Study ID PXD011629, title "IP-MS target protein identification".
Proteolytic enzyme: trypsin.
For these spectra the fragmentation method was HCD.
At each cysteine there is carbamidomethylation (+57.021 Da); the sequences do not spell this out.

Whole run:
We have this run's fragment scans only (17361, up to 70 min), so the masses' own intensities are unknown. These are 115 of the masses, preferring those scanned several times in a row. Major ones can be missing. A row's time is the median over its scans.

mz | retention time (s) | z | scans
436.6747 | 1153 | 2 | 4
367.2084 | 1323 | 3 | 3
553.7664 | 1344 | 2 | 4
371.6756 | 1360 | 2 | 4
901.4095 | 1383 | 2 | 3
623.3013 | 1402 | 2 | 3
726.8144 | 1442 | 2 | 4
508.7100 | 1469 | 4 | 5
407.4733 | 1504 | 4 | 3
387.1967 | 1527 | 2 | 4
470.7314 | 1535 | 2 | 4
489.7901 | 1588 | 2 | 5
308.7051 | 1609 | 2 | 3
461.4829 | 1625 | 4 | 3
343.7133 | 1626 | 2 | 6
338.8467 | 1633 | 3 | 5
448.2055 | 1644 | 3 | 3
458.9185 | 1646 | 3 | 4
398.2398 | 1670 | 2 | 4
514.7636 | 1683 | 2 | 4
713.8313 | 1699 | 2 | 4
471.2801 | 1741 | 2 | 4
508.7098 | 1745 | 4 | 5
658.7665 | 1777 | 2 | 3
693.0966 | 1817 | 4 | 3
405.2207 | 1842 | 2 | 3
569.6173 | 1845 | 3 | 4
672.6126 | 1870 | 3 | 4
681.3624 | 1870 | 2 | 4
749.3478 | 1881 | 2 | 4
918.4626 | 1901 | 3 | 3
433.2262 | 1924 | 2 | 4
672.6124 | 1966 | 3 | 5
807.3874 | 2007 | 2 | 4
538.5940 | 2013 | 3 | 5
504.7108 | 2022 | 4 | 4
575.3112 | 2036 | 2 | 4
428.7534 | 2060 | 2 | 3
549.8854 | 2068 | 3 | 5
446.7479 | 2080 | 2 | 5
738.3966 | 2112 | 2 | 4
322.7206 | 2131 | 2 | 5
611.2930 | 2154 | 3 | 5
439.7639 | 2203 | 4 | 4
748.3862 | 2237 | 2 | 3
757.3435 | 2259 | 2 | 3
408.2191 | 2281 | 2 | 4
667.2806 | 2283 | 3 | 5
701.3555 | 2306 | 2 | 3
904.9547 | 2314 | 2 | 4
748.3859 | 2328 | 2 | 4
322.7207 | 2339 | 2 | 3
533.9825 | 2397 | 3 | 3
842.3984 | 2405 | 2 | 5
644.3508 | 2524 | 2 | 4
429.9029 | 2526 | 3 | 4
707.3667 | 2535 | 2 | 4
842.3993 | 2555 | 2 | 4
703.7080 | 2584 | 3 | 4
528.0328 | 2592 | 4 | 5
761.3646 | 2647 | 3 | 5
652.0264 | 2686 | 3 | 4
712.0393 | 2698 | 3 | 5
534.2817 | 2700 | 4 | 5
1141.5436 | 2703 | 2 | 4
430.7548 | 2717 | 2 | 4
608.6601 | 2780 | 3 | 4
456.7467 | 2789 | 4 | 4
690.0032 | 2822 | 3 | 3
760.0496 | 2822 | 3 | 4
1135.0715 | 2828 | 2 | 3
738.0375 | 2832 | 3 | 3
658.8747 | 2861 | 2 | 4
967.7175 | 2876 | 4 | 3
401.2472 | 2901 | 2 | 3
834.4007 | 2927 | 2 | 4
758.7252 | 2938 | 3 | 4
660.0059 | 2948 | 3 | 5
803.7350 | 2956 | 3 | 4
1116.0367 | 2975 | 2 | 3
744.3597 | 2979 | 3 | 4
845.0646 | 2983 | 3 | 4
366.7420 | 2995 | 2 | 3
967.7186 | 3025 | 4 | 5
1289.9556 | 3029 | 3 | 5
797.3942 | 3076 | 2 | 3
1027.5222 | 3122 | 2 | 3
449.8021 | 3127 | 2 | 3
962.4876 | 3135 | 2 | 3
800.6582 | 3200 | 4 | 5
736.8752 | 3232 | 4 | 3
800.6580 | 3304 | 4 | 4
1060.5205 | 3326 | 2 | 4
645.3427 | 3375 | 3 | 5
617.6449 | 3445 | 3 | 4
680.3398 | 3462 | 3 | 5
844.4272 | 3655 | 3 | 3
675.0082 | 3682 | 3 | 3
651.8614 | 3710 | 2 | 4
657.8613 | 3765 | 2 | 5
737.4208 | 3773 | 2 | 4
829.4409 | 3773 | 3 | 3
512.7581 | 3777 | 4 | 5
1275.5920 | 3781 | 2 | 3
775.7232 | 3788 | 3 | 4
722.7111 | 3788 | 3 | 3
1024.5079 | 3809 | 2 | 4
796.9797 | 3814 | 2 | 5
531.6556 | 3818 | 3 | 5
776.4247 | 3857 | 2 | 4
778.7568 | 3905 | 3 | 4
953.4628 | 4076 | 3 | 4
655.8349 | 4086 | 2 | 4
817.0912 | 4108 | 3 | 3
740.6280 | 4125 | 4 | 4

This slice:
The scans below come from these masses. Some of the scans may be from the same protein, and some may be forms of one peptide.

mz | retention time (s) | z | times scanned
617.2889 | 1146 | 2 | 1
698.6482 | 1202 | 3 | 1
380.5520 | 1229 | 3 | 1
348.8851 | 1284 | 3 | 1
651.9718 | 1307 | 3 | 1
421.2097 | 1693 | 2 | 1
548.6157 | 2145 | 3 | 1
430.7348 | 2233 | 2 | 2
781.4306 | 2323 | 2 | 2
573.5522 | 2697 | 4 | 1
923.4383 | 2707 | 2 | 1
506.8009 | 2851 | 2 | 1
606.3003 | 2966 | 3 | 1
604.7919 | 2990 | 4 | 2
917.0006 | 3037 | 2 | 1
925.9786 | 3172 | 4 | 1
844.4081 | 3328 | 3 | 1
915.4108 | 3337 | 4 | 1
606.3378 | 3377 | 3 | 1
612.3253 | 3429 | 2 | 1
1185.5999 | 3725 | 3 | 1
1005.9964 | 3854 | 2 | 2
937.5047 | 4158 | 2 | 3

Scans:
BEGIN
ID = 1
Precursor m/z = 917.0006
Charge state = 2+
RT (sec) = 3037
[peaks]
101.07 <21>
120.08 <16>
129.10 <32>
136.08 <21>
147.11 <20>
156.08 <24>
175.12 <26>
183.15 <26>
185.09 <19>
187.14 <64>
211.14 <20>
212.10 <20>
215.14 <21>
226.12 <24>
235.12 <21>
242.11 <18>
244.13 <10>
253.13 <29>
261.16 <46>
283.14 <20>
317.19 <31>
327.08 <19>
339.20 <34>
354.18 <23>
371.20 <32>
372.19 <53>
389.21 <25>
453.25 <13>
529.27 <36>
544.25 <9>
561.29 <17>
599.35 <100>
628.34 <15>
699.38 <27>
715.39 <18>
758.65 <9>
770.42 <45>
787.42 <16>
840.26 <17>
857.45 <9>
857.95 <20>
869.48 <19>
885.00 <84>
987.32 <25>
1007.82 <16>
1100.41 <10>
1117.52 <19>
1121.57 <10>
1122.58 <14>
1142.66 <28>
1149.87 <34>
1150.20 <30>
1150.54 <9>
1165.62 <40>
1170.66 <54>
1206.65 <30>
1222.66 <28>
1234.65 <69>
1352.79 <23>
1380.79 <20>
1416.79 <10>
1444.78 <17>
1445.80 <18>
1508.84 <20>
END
Fragment matches: 147.11 (y1); 389.21 (y3); 599.35 (y5); 261.16 (b2); 1121.57 (b9); 561.29 (b9 2+); 1234.65 (b10); 1444.78 (b12); 129.10 (y1-H2O); 244.13 (y2-NH3); 371.20 (y3-H2O); 372.19 (y3-NH3); 1508.84 (y13-CH4SO); 628.34 (b5-NH3); 1170.66 (b10-CH4SO); 1380.79 (b12-CH4SO); 1206.65 (a10); 1416.79 (a12); 885.00 (parent-CH4SO 2+); 339.20 (internal-PIQ); 453.25 (internal-PIQN); 101.07 (Imm-Q); 120.08 (Imm-F)
Shortlist:
  LFLDRDLM(+15.99)TLPIQNK 0.90
Source protein: Ferrochelatase, mitochondrial (FECH, P22830, Homo sapiens)

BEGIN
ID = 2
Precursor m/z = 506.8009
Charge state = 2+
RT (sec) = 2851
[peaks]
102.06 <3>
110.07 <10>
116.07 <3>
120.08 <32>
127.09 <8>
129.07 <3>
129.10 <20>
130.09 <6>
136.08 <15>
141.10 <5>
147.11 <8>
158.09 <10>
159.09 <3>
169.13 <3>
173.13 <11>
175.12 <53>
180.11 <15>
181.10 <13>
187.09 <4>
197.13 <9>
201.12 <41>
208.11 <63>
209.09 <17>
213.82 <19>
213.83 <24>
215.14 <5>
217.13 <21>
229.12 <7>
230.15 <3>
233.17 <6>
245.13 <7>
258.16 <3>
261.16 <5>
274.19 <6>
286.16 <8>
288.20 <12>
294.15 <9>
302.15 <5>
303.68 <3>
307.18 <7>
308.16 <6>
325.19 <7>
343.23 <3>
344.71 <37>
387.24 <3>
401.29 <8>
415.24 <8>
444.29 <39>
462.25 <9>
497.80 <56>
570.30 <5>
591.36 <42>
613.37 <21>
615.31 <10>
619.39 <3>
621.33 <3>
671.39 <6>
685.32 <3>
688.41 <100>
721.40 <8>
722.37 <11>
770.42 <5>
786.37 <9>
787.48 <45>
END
Fragment matches: 175.12 (y1); 274.19 (y2); 444.29 (y4); 591.36 (y5); 688.41 (y6); 344.71 (y6 2+); 787.48 (y7); 325.19 (b3); 158.09 (y1-NH3); 671.39 (y6-NH3); 208.11 (b2-H2O); 209.09 (b2-NH3); 307.18 (b3-H2O); 308.16 (b3-NH3); 721.40 (b7-H2O); 497.80 (parent-H2O 2+); 169.13 (internal-PV-CO); 197.13 (internal-PV); 217.13 (internal-PF-CO); 245.13 (internal-PF); 302.15 (internal-PFG); 415.24 (internal-PFGL); 120.08 (Imm-F)
Shortlist:
  QPVPFGLVR 0.99
Source protein: NADPH:adrenodoxin oxidoreductase, mitochondrial (FDXR, P22570, Homo sapiens)

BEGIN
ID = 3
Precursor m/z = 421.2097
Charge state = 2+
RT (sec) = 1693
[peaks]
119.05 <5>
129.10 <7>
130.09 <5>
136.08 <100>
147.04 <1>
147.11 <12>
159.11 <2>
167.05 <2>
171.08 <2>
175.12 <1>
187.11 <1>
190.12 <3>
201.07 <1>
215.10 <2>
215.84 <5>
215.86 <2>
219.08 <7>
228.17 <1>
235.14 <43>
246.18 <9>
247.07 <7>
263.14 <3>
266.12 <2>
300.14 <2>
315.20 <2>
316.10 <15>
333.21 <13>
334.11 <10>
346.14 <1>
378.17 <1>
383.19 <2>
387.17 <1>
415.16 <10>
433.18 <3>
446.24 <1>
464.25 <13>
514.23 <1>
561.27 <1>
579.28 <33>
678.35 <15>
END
Fragment matches: 147.11 (y1); 246.18 (y2); 333.21 (y3); 464.25 (y4); 579.28 (y5); 678.35 (y6); 263.14 (b2); 378.17 (b3); 129.10 (y1-H2O); 130.09 (y1-NH3); 228.17 (y2-H2O); 315.20 (y3-H2O); 446.24 (y4-H2O); 561.27 (y5-H2O); 235.14 (a2); 159.11 (internal-SV-CO); 187.11 (internal-SV); 201.07 (internal-MS-H2O); 215.10 (internal-VD); 219.08 (internal-MS); 247.07 (internal-DM); 316.10 (internal-DMS-H2O); 334.11 (internal-DMS); 346.14 (internal-VDM); 433.18 (internal-VDMS); 136.08 (Imm-Y)
Shortlist:
  YVDMSVK 0.99
Source protein: ATP synthase peripheral stalk subunit OSCP, mitochondrial (ATP5PO, P48047, Homo sapiens)

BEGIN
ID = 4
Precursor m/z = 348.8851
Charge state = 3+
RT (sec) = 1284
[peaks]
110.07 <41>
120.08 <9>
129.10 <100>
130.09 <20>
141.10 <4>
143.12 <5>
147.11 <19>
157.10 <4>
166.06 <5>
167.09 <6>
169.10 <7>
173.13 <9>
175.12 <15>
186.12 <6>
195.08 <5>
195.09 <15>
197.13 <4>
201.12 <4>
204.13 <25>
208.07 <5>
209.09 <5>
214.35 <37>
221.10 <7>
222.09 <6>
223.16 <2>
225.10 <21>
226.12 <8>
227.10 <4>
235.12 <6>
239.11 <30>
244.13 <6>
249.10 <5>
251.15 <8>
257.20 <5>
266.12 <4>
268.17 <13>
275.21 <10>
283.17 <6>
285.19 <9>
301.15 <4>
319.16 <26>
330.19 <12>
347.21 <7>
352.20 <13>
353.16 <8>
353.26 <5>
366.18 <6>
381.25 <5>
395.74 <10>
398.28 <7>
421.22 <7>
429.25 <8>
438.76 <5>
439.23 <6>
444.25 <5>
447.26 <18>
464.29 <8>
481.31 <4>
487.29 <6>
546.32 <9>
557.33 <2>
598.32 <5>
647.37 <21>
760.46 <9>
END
Fragment matches: 147.11 (y1); 204.13 (y2); 319.16 (y3); 447.26 (y4); 546.32 (y5); 647.37 (y6); 760.46 (y7); 186.12 (b2); 285.19 (b3); 398.28 (b4); 129.10 (y1-H2O); 130.09 (y1-NH3); 301.15 (y3-H2O); 429.25 (y4-H2O); 169.10 (b2-NH3); 268.17 (b3-NH3); 381.25 (b4-NH3); 481.31 (b5-H2O); 257.20 (a3); 444.25 (internal-TVKD)
Shortlist:
  KGVITVKDGK 0.99
Source protein: 60 kDa heat shock protein, mitochondrial (HSPD1, P10809, Homo sapiens)

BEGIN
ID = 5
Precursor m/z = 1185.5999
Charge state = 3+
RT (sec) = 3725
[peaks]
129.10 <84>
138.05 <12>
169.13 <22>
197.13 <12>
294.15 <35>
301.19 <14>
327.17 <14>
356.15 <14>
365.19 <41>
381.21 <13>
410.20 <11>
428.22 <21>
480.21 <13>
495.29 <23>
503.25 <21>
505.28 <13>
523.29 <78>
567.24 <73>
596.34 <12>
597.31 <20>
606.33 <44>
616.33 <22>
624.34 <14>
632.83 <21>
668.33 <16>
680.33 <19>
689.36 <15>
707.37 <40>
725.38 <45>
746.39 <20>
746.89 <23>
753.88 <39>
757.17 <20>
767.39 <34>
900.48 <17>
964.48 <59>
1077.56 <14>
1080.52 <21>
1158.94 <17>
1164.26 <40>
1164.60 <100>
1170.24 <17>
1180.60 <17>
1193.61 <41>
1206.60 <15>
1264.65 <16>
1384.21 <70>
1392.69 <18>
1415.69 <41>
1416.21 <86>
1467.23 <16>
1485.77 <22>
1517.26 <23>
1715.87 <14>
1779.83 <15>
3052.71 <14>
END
Fragment matches: 294.15 (y2); 365.19 (y3); 480.21 (y4); 567.24 (y5); 680.33 (y6); 964.48 (y9); 1077.56 (y10); 1206.60 (y11); 753.88 (y14 2+); 327.17 (b3); 523.29 (b5); 624.34 (b6); 725.38 (b7); 1080.52 (b10); 1193.61 (b11); 597.31 (b11 2+); 1264.65 (b12); 632.83 (b12 2+); 1392.69 (b13); 746.39 (b14 2+); 129.10 (y1-H2O); 301.19 (y3-CH4SO); 503.25 (y5-CH4SO); 616.33 (y6-CH4SO); 900.48 (y9-CH4SO); 505.28 (b5-H2O); 606.33 (b6-H2O); 707.37 (b7-H2O); 1485.77 (b29-H2O 2+); 495.29 (a5); 596.34 (a6); 1164.26 (parent-CH4SO 3+); 169.13 (internal-PV-CO); 197.13 (internal-PV); 356.15 (internal-PEE); 668.33 (internal-PEEIAQ); 746.89 (b14 2+ isotope); 1164.60 (parent-CH4SO 3+ isotope)
Shortlist:
  (-17.03)-QSKPVTTPEEIAQVATISANGDKEIGNIISDAM(+15.99)K 0.99
Source protein: 60 kDa heat shock protein, mitochondrial (HSPD1, P10809, Homo sapiens)

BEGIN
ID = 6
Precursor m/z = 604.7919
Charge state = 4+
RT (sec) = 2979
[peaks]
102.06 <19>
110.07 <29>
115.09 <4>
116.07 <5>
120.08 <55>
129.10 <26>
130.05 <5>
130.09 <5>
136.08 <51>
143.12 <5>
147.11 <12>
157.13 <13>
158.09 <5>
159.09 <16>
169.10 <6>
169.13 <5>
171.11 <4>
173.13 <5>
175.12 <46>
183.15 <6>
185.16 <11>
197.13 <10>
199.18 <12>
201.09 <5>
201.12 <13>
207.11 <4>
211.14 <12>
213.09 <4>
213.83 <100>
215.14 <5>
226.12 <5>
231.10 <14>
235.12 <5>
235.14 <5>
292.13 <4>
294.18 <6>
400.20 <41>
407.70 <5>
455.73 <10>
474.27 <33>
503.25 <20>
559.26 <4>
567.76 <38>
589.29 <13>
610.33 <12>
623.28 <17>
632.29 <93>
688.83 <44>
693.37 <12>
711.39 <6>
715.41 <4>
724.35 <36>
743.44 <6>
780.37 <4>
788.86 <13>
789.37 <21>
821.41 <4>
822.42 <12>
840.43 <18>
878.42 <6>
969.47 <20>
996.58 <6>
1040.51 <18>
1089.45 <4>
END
Fragment matches: 175.12 (y1); 474.27 (y4); 589.29 (y5); 503.25 (y8 2+); 567.76 (y9 2+); 632.29 (y10 2+); 688.83 (y11 2+); 724.35 (y12 2+); 788.86 (y13 2+); 400.20 (b3); 610.33 (b5); 711.39 (b6); 840.43 (b7); 969.47 (b8); 1040.51 (b9); 158.09 (y1-NH3); 559.26 (y9-NH3 2+); 623.28 (y10-H2O 2+); 693.37 (b6-H2O); 822.42 (b7-H2O); 235.14 (a2); 143.12 (internal-GL-CO); 171.11 (internal-GL); 183.15 (internal-PL-CO); 197.13 (internal-LT-H2O); 201.09 (internal-EA); 211.14 (internal-PL); 213.09 (internal-TE-H2O); 215.14 (internal-LT); 231.10 (internal-TE); 235.12 (internal-HP); 102.06 (Imm-E); 110.07 (Imm-H); 136.08 (Imm-Y); 789.37 (y13 2+ isotope)
Shortlist:
  YVHPLTEEAIEEMERDGLER 0.99
Source protein: Ferrochelatase, mitochondrial (FECH, P22830, Homo sapiens)

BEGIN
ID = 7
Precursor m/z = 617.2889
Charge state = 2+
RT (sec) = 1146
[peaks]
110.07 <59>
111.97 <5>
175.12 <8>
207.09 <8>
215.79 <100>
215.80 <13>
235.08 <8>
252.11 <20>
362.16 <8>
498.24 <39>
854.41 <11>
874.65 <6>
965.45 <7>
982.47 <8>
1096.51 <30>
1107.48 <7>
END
Fragment matches: 175.12 (y1); 498.24 (y4); 854.41 (y7); 982.47 (y8); 1096.51 (y9); 252.11 (b2); 965.45 (y8-NH3); 235.08 (b2-NH3); 362.16 (b3-H2O); 110.07 (Imm-H)
Shortlist:
  HNQLQDGHER 0.99
Source protein: SWI/SNF-related matrix-associated actin-dependent regulator of chromatin subfamily D member 2 (SMARCD2, Q92925, Homo sapiens)

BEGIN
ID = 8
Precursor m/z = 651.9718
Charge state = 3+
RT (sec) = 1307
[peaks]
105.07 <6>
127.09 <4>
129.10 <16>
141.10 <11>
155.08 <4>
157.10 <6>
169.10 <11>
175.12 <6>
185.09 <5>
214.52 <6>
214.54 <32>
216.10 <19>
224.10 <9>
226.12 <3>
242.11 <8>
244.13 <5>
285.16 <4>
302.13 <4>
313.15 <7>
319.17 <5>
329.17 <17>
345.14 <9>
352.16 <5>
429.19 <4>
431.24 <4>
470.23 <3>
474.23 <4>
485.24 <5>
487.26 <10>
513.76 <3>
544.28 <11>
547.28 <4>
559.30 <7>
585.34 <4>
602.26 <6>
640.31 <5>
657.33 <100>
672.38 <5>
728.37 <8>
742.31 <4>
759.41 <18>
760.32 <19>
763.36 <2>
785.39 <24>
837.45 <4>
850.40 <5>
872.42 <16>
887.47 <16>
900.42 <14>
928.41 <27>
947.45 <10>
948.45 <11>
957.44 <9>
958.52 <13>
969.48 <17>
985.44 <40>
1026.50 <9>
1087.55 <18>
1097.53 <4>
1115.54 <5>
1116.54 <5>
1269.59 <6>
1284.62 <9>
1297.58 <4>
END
Fragment matches: no ion series assigned
Shortlist: none found

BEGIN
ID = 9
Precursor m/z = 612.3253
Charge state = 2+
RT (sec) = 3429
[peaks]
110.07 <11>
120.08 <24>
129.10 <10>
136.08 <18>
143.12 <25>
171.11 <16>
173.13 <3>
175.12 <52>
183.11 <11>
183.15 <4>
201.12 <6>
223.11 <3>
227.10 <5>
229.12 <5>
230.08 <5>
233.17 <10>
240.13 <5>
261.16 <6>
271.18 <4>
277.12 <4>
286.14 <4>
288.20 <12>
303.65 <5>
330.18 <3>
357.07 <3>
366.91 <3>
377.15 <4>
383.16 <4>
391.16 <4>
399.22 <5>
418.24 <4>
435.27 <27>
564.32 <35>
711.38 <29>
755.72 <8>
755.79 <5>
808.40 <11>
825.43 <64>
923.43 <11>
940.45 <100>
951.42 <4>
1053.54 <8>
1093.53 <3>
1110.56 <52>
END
Fragment matches: 175.12 (y1); 288.20 (y2); 435.27 (y3); 564.32 (y4); 711.38 (y5); 825.43 (y6); 940.45 (y7); 1053.54 (y8); 1110.56 (y9); 171.11 (b2); 399.22 (b4); 271.18 (y2-NH3); 418.24 (y3-NH3); 808.40 (y6-NH3); 923.43 (y7-NH3); 1093.53 (y9-NH3); 143.12 (a2); 201.12 (internal-ID-CO); 229.12 (internal-ID); 230.08 (internal-DN); 233.17 (internal-FI-CO); 261.16 (internal-FI); 277.12 (internal-FE); 286.14 (internal-GID); 377.15 (internal-DNF); 391.16 (internal-NFE); 120.08 (Imm-F)
Shortlist:
  LGIDNFEFIR 0.99
Source protein: Protein kinase C eta type (PRKCH, P24723, Homo sapiens)

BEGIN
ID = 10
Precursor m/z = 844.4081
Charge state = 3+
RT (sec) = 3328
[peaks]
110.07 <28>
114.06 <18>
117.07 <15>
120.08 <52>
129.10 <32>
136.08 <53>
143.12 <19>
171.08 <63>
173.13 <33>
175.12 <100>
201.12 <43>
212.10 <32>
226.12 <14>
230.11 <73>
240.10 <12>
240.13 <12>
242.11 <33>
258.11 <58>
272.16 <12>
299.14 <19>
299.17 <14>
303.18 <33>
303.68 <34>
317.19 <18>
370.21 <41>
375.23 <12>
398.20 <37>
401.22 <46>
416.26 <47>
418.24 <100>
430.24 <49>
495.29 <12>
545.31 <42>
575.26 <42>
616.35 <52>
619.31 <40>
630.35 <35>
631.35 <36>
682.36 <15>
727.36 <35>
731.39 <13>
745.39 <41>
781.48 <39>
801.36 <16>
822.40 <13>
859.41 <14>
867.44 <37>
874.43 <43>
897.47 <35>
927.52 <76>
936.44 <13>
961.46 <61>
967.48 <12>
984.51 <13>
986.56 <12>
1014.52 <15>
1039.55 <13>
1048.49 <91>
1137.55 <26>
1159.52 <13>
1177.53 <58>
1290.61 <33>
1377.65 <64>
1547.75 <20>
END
Fragment matches: 175.12 (y1); 303.18 (y2); 416.26 (y3); 545.31 (y4); 616.35 (y5); 745.39 (y6); 874.43 (y7); 961.46 (y8); 1048.49 (y9); 1177.53 (y10); 1290.61 (y11); 1377.65 (y12); 1547.75 (y14); 1137.55 (y22 2+); 114.06 (b1); 171.08 (b2); 258.11 (b3); 727.36 (y6-H2O); 1159.52 (y10-H2O); 240.10 (b3-H2O); 230.11 (a3); 173.13 (internal-SL-CO); 201.12 (internal-SL); 242.11 (internal-GSP); 299.14 (internal-GSPG); 398.20 (internal-PGSGV)
Shortlist:
  (+42.01)-AGSPGSGVSLEGISLESSEEAELQR 0.99
Source protein: Isoform 3 of MAGUK p55 subfamily member 2 (MPP2, Q14168-3, Homo sapiens)

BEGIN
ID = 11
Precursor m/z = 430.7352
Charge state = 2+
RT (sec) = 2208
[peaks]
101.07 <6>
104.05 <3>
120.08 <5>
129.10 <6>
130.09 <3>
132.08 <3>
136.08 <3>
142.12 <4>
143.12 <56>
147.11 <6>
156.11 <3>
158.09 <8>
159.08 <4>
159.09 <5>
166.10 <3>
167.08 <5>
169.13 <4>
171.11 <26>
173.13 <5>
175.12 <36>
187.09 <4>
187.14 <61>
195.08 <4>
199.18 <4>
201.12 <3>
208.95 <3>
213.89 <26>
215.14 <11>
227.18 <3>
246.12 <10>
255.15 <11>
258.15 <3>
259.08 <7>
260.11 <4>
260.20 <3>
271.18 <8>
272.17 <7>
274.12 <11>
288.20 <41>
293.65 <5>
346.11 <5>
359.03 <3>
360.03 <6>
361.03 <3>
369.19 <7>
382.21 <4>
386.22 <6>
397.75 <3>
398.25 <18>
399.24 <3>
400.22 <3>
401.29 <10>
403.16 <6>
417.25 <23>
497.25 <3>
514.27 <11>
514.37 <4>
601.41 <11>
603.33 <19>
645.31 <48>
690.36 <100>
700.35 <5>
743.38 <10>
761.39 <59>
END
Fragment matches: 175.12 (y1); 288.20 (y2); 417.25 (y3); 603.33 (y4); 690.36 (y5); 761.39 (y6); 171.11 (b2); 258.15 (b3); 158.09 (y1-NH3); 271.18 (y2-NH3); 399.24 (y3-H2O); 400.22 (y3-NH3); 293.65 (y4-NH3 2+); 743.38 (y6-H2O); 143.12 (a2); 159.08 (internal-AS); 246.12 (internal-SW-CO); 274.12 (internal-SW); 403.16 (internal-SWE); 159.09 (Imm-W)
Shortlist:
  VASWELR 0.99
Source protein: SWI/SNF-related matrix-associated actin-dependent regulator of chromatin subfamily D member 2 (SMARCD2, Q92925, Homo sapiens) (or a close relative)

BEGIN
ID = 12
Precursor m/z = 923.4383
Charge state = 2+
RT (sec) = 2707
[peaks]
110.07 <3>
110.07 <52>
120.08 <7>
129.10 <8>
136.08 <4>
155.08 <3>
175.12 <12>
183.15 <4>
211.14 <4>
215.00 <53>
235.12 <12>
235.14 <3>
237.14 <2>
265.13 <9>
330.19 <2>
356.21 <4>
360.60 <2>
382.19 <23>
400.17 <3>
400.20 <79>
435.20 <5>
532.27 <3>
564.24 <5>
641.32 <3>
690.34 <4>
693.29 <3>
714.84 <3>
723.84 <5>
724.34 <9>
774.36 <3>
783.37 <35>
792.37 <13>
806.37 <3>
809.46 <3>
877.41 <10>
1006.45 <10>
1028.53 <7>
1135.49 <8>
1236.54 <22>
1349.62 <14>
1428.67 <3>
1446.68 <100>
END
Fragment matches: 175.12 (y1); 435.20 (y3); 564.24 (y4); 693.29 (y5); 806.37 (y6); 877.41 (y7); 1006.45 (y8); 1135.49 (y9); 1236.54 (y10); 1349.62 (y11); 1446.68 (y12); 723.84 (y12 2+); 792.37 (y13 2+); 400.20 (b3); 1428.67 (y12-H2O); 714.84 (y12-H2O 2+); 783.37 (y13-H2O 2+); 382.19 (b3-H2O); 235.14 (a2); 183.15 (internal-PL-CO); 211.14 (internal-PL); 235.12 (internal-HP); 237.14 (internal-VH); 641.32 (internal-PLTEEA); 110.07 (Imm-H); 136.08 (Imm-Y)
Shortlist:
  YVHPLTEEAIEEMER 0.99
Source protein: Ferrochelatase, mitochondrial (FECH, P22830, Homo sapiens)

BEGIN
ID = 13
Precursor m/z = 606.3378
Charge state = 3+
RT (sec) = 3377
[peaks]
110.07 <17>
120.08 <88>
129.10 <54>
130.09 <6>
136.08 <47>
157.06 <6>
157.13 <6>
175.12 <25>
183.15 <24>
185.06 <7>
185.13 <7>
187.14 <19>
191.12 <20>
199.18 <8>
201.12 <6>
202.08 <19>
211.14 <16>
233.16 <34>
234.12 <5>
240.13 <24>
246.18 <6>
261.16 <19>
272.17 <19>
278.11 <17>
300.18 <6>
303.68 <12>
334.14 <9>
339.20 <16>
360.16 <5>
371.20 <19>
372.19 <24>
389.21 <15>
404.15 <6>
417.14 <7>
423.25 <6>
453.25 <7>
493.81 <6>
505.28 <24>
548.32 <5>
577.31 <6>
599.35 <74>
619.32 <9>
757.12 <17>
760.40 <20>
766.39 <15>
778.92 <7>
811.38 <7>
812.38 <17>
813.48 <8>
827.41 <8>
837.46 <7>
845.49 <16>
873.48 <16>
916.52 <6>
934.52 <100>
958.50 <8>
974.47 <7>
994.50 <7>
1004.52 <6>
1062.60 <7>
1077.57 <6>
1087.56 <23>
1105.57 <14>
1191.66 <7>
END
Relative to scan 1, the neutral mass is about 16.00 Da lighter. Shared peaks include that scan's b2, y3 and y5. Moved by the same mass: scan 1's b9 to 1105.57.
Fragment matches: 389.21 (y3); 599.35 (y5); 300.18 (y5 2+); 813.48 (y7); 261.16 (b2); 760.40 (b6); 873.48 (b7); 1004.52 (b8); 1105.57 (b9); 778.92 (b13 2+); 129.10 (y1-H2O); 130.09 (y1-NH3); 371.20 (y3-H2O); 372.19 (y3-NH3); 1087.56 (b9-H2O); 233.16 (a2); 845.49 (a7); 1077.57 (a9); 339.20 (internal-PIQ); 360.16 (internal-DLM); 453.25 (internal-PIQN); 120.08 (Imm-F)
Shortlist:
  LFLDRDLMTLPIQNK 0.99
Source protein: Ferrochelatase, mitochondrial (FECH, P22830, Homo sapiens)

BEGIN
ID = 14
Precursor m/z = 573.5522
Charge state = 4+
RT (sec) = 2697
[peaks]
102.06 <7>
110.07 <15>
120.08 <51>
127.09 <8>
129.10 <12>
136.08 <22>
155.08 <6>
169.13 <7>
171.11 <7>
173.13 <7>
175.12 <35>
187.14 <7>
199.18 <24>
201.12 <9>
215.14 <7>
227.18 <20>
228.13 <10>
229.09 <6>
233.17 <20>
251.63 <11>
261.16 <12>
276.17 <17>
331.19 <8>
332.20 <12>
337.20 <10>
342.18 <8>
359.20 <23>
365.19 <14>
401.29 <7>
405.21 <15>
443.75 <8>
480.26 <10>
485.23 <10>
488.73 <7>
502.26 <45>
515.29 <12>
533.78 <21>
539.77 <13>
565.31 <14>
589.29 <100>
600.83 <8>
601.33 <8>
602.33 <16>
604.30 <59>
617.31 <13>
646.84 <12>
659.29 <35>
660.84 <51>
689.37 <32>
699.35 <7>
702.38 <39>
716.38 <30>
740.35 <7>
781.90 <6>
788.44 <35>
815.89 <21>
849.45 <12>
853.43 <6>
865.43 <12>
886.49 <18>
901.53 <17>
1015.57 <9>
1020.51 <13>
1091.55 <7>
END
Fragment matches: 175.12 (y1); 405.21 (y3); 502.26 (y4); 251.63 (y4 2+); 589.29 (y5); 702.38 (y6); 849.45 (y7); 1020.51 (y9); 1091.55 (y10); 171.11 (b2); 228.13 (b3); 365.19 (b4); 689.37 (b7); 788.44 (b8); 901.53 (b9); 1015.57 (b10); 565.31 (b11 2+); 600.83 (b12 2+); 485.23 (y4-NH3); 337.20 (a4); 173.13 (internal-IS-CO); 201.12 (internal-IS); 229.09 (internal-NN); 233.17 (internal-FI-CO); 261.16 (internal-FI); 342.18 (internal-INN); 102.06 (Imm-E); 110.07 (Imm-H); 120.08 (Imm-F); 601.33 (b12 2+ isotope)
Shortlist:
  VAGHPNIVINNAAGNFISPTER 0.99
Source protein: 2,4-dienoyl-CoA reductase [(3E)-enoyl-CoA-producing], mitochondrial (DECR1, Q16698, Homo sapiens)

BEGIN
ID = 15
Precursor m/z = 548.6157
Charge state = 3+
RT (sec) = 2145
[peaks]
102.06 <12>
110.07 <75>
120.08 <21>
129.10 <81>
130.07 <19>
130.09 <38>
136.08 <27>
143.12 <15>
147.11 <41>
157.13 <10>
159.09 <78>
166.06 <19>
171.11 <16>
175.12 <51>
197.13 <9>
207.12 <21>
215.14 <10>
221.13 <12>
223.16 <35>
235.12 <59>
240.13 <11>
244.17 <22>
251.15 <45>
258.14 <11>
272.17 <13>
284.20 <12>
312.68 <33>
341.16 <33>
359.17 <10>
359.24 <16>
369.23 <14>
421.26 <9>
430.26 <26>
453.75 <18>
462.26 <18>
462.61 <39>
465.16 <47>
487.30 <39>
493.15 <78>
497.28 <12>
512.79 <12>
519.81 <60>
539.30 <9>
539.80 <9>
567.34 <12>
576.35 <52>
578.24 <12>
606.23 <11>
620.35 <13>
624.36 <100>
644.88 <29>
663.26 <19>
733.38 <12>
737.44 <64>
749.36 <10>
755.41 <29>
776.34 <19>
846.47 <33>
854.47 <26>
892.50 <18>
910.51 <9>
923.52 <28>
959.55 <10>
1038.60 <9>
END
Fragment matches: 147.11 (y1); 624.36 (y5); 312.68 (y5 2+); 737.44 (y6); 369.23 (y6 2+); 923.52 (y7); 462.26 (y7 2+); 512.79 (y8 2+); 749.36 (b12 2+); 129.10 (y1-H2O); 130.09 (y1-NH3); 453.75 (y7-NH3 2+); 110.07 (Imm-H); 159.09 (Imm-W)
Shortlist:
  DKTQM(+15.99)TWIRPSHK 0.90
Source protein: Immunoglobulin superfamily member 1 (IGSF1, Q8N6C5, Homo sapiens)

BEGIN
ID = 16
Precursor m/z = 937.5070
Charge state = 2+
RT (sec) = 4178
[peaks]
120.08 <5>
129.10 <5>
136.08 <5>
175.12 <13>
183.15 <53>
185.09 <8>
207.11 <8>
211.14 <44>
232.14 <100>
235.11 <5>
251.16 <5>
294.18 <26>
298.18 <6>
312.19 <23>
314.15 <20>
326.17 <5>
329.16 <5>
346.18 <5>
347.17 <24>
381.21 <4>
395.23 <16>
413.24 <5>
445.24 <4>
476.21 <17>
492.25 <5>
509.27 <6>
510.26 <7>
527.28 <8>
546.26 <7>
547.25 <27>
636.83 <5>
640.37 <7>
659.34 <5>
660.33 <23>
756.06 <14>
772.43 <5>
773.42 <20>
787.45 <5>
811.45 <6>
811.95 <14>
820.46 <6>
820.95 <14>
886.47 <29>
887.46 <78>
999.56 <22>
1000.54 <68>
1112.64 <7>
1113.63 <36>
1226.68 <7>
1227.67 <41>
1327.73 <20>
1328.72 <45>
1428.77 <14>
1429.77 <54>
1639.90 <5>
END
Fragment matches: 175.12 (y1); 232.14 (y2); 347.17 (y3); 476.21 (y4); 547.25 (y5); 660.33 (y6); 773.42 (y7); 887.46 (y8); 1000.54 (y9); 1113.63 (y10); 1227.67 (y11); 1328.72 (y12); 1429.77 (y13); 1639.90 (y15); 820.46 (y15 2+); 235.11 (b2); 445.24 (b4); 329.16 (y3-H2O); 811.45 (y15-H2O 2+); 811.95 (y15-NH3 2+); 314.15 (b3-H2O); 207.11 (a2); 183.15 (internal-PL-CO); 185.09 (internal-SP); 211.14 (internal-PL); 294.18 (internal-PLT-H2O); 298.18 (internal-SPL); 312.19 (internal-PLT); 413.24 (internal-PLTT); 527.28 (internal-PLTTN); 640.37 (internal-PLTTNL); 120.08 (Imm-F)
Shortlist:
  FSPLTTNLINLLAEN(+0.98)GR 0.99
Source protein: ATP synthase peripheral stalk subunit OSCP, mitochondrial (ATP5PO, P48047, Homo sapiens)

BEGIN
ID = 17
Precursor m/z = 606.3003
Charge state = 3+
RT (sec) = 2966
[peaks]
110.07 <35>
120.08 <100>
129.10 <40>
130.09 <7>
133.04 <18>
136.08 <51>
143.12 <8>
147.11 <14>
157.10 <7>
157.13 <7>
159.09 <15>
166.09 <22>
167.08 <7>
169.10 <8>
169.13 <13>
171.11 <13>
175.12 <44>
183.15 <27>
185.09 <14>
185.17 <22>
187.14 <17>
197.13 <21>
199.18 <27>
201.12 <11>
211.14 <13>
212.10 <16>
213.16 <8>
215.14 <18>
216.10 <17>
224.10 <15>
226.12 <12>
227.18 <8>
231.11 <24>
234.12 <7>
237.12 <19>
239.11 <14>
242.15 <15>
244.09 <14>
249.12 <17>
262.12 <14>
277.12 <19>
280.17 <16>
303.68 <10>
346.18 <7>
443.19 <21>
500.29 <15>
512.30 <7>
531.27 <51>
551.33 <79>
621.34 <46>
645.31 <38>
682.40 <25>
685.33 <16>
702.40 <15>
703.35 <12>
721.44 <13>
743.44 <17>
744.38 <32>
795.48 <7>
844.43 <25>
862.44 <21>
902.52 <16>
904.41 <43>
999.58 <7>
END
Fragment matches: 175.12 (y1); 531.27 (y4); 645.31 (y5); 744.38 (y6); 904.41 (y7); 242.15 (b2); 703.35 (b6); 685.33 (b6-H2O); 133.04 (Imm-C(cam))
Shortlist:
  QLTLSCPLCVNPVCR 0.99
Source protein: Ferrochelatase, mitochondrial (FECH, P22830, Homo sapiens)

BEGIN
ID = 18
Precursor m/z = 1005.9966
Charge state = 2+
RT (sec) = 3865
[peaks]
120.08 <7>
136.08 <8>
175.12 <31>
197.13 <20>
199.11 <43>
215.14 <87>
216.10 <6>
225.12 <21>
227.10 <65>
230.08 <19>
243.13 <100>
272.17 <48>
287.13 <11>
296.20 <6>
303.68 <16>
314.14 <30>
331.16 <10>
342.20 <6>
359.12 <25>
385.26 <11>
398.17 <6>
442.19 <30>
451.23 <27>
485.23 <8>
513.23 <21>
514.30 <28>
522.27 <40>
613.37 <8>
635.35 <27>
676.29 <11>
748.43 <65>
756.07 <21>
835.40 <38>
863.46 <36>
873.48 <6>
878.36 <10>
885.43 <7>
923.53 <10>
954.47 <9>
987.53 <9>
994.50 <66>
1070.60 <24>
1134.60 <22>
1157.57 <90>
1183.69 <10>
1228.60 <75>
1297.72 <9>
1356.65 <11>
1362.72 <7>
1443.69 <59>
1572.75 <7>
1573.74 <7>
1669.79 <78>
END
Fragment matches: 175.12 (y1); 451.23 (y3); 522.27 (y4); 635.35 (y5); 748.43 (y6); 863.46 (y7); 994.50 (y8); 1157.57 (y9); 1228.60 (y10); 1356.65 (y11); 1443.69 (y12); 1669.79 (y14); 835.40 (y14 2+); 243.13 (b2); 342.20 (b3); 287.13 (y2-NH3); 225.12 (b2-H2O); 215.14 (a2); 197.13 (internal-VP); 199.11 (internal-PE-CO); 216.10 (internal-SQ); 227.10 (internal-PE); 314.14 (internal-PES); 442.19 (internal-PESQ); 513.23 (internal-PESQA); 676.29 (internal-PESQAY); 120.08 (Imm-F); 136.08 (Imm-Y)
Shortlist:
  ELVPESQAYMDLLAFER 0.99
Source protein: SWI/SNF-related matrix-associated actin-dependent regulator of chromatin subfamily D member 2 (SMARCD2, Q92925, Homo sapiens) (or a close relative)

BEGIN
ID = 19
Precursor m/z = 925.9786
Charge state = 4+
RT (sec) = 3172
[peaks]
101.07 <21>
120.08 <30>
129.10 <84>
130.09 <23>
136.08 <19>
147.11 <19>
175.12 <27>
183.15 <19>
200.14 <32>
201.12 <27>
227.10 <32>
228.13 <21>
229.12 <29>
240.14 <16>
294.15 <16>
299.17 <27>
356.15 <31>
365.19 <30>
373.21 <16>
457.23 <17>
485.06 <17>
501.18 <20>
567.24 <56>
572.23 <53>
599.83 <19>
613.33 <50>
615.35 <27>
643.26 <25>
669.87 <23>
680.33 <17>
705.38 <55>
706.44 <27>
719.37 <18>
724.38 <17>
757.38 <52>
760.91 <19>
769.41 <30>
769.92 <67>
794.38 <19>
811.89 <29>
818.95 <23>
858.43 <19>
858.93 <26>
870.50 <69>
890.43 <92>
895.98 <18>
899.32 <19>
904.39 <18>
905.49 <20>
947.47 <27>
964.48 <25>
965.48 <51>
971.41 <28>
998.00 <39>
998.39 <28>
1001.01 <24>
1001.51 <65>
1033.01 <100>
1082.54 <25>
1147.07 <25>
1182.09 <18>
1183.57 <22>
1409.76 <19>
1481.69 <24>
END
Relative to scan 5, the neutral mass is about 146.11 Da heavier. Shared peaks include that scan's y2, y3, y5, y6 and y9.
Fragment matches: 147.11 (y1); 294.15 (y2); 365.19 (y3); 567.24 (y5); 680.33 (y6); 964.48 (y9); 890.43 (y17 2+); 1033.01 (y20 2+); 1082.54 (y21 2+); 1182.09 (y23 2+); 870.50 (b8); 613.33 (b11 2+); 669.87 (b12 2+); 1409.76 (b13); 705.38 (b13 2+); 769.41 (b14 2+); 818.95 (b15 2+); 129.10 (y1-H2O); 130.09 (y1-NH3); 858.43 (y17-CH4SO 2+); 1001.01 (y20-CH4SO 2+); 240.14 (b2-NH3); 228.13 (b4-NH3 2+); 760.91 (b14-NH3 2+); 895.98 (b17-H2O 2+); 299.17 (internal-AQV); 356.15 (internal-PEE); 373.21 (internal-ATIS); 101.07 (Imm-Q); 858.93 (y17-CH4SO 2+ isotope)
Shortlist:
  KQSKPVTTPEEIAQVATISAN(+0.98)GDKEIGNIISDAM(+15.99)K 0.75
Source protein: 60 kDa heat shock protein, mitochondrial (HSPD1, P10809, Homo sapiens), if the peptide is right

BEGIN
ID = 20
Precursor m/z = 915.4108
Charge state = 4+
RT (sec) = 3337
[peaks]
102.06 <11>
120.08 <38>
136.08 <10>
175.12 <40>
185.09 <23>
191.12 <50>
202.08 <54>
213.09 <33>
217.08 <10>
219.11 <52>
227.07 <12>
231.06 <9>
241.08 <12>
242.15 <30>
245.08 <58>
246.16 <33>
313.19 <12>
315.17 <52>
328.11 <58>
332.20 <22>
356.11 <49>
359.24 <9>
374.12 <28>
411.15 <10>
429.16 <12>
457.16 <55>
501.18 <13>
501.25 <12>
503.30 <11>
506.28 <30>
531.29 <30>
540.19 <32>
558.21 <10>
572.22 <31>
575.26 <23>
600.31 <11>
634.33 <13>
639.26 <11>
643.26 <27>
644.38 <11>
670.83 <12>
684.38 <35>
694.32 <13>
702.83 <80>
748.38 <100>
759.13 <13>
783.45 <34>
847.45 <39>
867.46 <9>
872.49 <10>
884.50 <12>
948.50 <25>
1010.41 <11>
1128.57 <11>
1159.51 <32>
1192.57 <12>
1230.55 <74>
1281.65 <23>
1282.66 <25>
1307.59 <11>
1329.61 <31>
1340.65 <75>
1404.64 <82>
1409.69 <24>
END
Fragment matches: 175.12 (y1); 246.16 (y2); 359.24 (y3); 506.28 (y4); 634.33 (y5); 748.38 (y6); 847.45 (y7); 948.50 (y8); 1192.57 (y10); 1307.59 (y11); 1404.64 (y12); 702.83 (y12 2+); 219.11 (b2); 332.20 (b3); 531.29 (b5); 644.38 (b6); 1281.65 (b11); 684.38 (y6-CH4SO); 783.45 (y7-CH4SO); 884.50 (y8-CH4SO); 1128.57 (y10-CH4SO); 1340.65 (y12-CH4SO); 670.83 (y12-CH4SO 2+); 694.32 (y12-NH3 2+); 191.12 (a2); 503.30 (a5); 185.09 (internal-PD-CO); 213.09 (internal-PD); 217.08 (internal-DE-CO); 227.07 (internal-DE-H2O); 231.06 (internal-DD); 242.15 (internal-LQ); 245.08 (internal-DE); 313.19 (internal-LQA); 315.17 (internal-TVN); 328.11 (internal-PDD); 356.11 (internal-DEE-H2O); 374.12 (internal-DEE); 457.16 (internal-PDDE); 558.21 (internal-PDDET); 102.06 (Imm-E); 120.08 (Imm-F); 1282.66 (b11 isotope)
Shortlist:
  AFLQAILEHEEQDEEEDEVPDDETVNQM(+15.99)IAR 0.99
Source protein: Isoform 2 of SWI/SNF-related matrix-associated actin-dependent regulator of chromatin subfamily A member 4 (SMARCA4, P51532-2, Homo sapiens) (or a close relative)

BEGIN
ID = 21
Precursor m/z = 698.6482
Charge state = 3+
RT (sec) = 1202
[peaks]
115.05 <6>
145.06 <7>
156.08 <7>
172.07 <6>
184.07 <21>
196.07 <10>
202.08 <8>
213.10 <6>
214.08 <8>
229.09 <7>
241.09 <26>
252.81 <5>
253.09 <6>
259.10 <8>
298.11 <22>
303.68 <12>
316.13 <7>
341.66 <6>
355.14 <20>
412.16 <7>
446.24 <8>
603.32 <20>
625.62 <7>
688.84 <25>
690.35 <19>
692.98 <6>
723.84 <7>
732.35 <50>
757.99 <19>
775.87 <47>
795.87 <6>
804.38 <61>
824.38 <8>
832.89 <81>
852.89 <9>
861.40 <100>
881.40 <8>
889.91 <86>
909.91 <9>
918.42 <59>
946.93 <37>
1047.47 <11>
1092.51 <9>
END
Fragment matches: no ion series assigned
Shortlist: none found

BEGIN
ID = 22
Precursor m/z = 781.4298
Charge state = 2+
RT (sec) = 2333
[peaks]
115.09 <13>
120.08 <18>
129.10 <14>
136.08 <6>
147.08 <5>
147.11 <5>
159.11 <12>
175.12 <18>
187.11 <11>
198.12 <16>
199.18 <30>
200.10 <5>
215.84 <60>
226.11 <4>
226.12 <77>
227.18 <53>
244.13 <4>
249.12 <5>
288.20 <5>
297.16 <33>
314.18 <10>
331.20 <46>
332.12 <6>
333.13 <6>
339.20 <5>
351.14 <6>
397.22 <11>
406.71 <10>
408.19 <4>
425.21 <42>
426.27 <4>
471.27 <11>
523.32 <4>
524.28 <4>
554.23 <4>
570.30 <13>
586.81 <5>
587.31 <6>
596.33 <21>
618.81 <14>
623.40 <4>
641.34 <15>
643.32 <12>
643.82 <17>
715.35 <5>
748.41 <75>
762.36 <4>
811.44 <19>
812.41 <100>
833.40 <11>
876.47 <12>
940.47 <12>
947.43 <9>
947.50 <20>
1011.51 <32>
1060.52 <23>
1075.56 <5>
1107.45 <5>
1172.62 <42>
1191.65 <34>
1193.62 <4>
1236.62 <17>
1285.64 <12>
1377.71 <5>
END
Fragment matches: 175.12 (y1); 471.27 (y4); 715.35 (y6); 812.41 (y7); 406.71 (y7 2+); 940.47 (y8); 1011.51 (y9); 1236.62 (y11); 618.81 (y11 2+); 227.18 (b2); 748.41 (y7-CH4SO); 876.47 (y8-CH4SO); 947.50 (y9-CH4SO); 1075.56 (y10-CH4SO); 1172.62 (y11-CH4SO); 586.81 (y11-CH4SO 2+); 199.18 (a2); 297.16 (internal-PQA); 425.21 (internal-PQAQ); 587.31 (y11-CH4SO 2+ isotope)
Shortlist:
  LLVPQAQPPM(+15.99)PAQR 0.99
Source protein: SWI/SNF-related matrix-associated actin-dependent regulator of chromatin subfamily D member 2 (SMARCD2, Q92925, Homo sapiens)

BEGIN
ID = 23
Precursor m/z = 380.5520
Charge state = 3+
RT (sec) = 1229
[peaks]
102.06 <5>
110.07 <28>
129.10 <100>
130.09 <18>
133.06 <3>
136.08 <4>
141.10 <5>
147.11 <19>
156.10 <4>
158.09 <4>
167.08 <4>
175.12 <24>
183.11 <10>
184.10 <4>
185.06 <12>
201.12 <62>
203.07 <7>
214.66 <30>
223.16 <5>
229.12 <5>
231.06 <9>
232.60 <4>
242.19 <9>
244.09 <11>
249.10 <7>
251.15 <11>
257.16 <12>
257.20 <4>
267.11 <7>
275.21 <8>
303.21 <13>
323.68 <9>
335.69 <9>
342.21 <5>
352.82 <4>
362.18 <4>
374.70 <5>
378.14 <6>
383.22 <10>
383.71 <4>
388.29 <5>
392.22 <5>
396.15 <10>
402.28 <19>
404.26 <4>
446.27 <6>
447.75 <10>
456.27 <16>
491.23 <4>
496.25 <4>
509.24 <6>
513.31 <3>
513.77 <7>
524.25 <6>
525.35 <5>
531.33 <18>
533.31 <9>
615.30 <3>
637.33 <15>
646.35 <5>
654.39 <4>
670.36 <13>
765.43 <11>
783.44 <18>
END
Fragment matches: 147.11 (y1); 275.21 (y2); 388.29 (y3); 525.35 (y4); 654.39 (y5); 783.44 (y6); 392.22 (y6 2+); 456.27 (y7 2+); 342.21 (y8 3+); 229.12 (b2); 615.30 (b5); 129.10 (y1-H2O); 130.09 (y1-NH3); 257.20 (y2-H2O); 765.43 (y6-H2O); 383.22 (y6-H2O 2+); 447.75 (y7-NH3 2+); 201.12 (a2); 378.14 (internal-EEH-H2O); 396.15 (internal-EEH); 509.24 (internal-EEHL); 524.25 (internal-KEEH); 102.06 (Imm-E); 110.07 (Imm-H)
Shortlist:
  DLKEEHLKK 0.99
Source protein: 3-oxoacyl-[acyl-carrier-protein] reductase (CBR4, Q8N4T8, Homo sapiens)

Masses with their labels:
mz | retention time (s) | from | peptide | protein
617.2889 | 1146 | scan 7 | HNQLQDGHER | SMARCD2
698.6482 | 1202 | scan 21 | unlabelled | -
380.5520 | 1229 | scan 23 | DLKEEHLKK | CBR4
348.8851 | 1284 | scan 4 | KGVITVKDGK | HSPD1
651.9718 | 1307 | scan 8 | unlabelled | -
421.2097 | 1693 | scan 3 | YVDMSVK | ATP5PO
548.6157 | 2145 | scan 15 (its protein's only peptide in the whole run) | DKTQM(+15.99)TWIRPSHK | IGSF1 (rests on one peptide)
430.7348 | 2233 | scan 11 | VASWELR | SMARCD2 (or a close relative)
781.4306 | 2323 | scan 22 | LLVPQAQPPM(+15.99)PAQR | SMARCD2
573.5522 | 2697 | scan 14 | VAGHPNIVINNAAGNFISPTER | DECR1
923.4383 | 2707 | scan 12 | YVHPLTEEAIEEMER | FECH
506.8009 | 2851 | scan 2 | QPVPFGLVR | FDXR
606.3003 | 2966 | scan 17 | QLTLSCPLCVNPVCR | FECH
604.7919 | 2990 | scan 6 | YVHPLTEEAIEEMERDGLER | FECH
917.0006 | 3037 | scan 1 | LFLDRDLM(+15.99)TLPIQNK | FECH
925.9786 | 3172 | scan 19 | KQSKPVTTPEEIAQVATISAN(+0.98)GDKEIGNIISDAM(+15.99)K (uncertain) | HSPD1, if the peptide is right
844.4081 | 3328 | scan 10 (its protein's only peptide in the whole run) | (+42.01)-AGSPGSGVSLEGISLESSEEAELQR | MPP2 (rests on one peptide)
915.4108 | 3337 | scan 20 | AFLQAILEHEEQDEEEDEVPDDETVNQM(+15.99)IAR | SMARCA4 (or a close relative)
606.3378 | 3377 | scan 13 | LFLDRDLMTLPIQNK | FECH
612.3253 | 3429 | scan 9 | LGIDNFEFIR | PRKCH
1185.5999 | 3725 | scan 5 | (-17.03)-QSKPVTTPEEIAQVATISANGDKEIGNIISDAM(+15.99)K | HSPD1
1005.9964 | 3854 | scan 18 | ELVPESQAYMDLLAFER | SMARCD2 (or a close relative)
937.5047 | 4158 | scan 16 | FSPLTTNLINLLAEN(+0.98)GR | ATP5PO

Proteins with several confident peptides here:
- Scans 1, 6, 12, 13 and 17: 4 peptides of Ferrochelatase, mitochondrial (FECH, P22830, Homo sapiens). These scans cover residues 92-106, 165-184 and 398-412 of its 423 residues.
- Scans 3 and 16: 2 peptides of ATP synthase peripheral stalk subunit OSCP, mitochondrial (ATP5PO, P48047, Homo sapiens). These scans cover residues 101-117 and 193-199 of its 213 residues.
- Scans 4 and 5: 2 peptides of 60 kDa heat shock protein, mitochondrial (HSPD1, P10809, Homo sapiens). These scans cover residues 158-191 and 196-205 of its 573 residues. Scan 19 may belong here too.
- Scans 7, 11, 18 and 22: 4 peptides of SWI/SNF-related matrix-associated actin-dependent regulator of chromatin subfamily D member 2 (SMARCD2, Q92925, Homo sapiens). These scans cover residues 119-132, 151-167, 227-233 and 341-350 of its 531 residues. 2 of the peptides could also come from a close relative.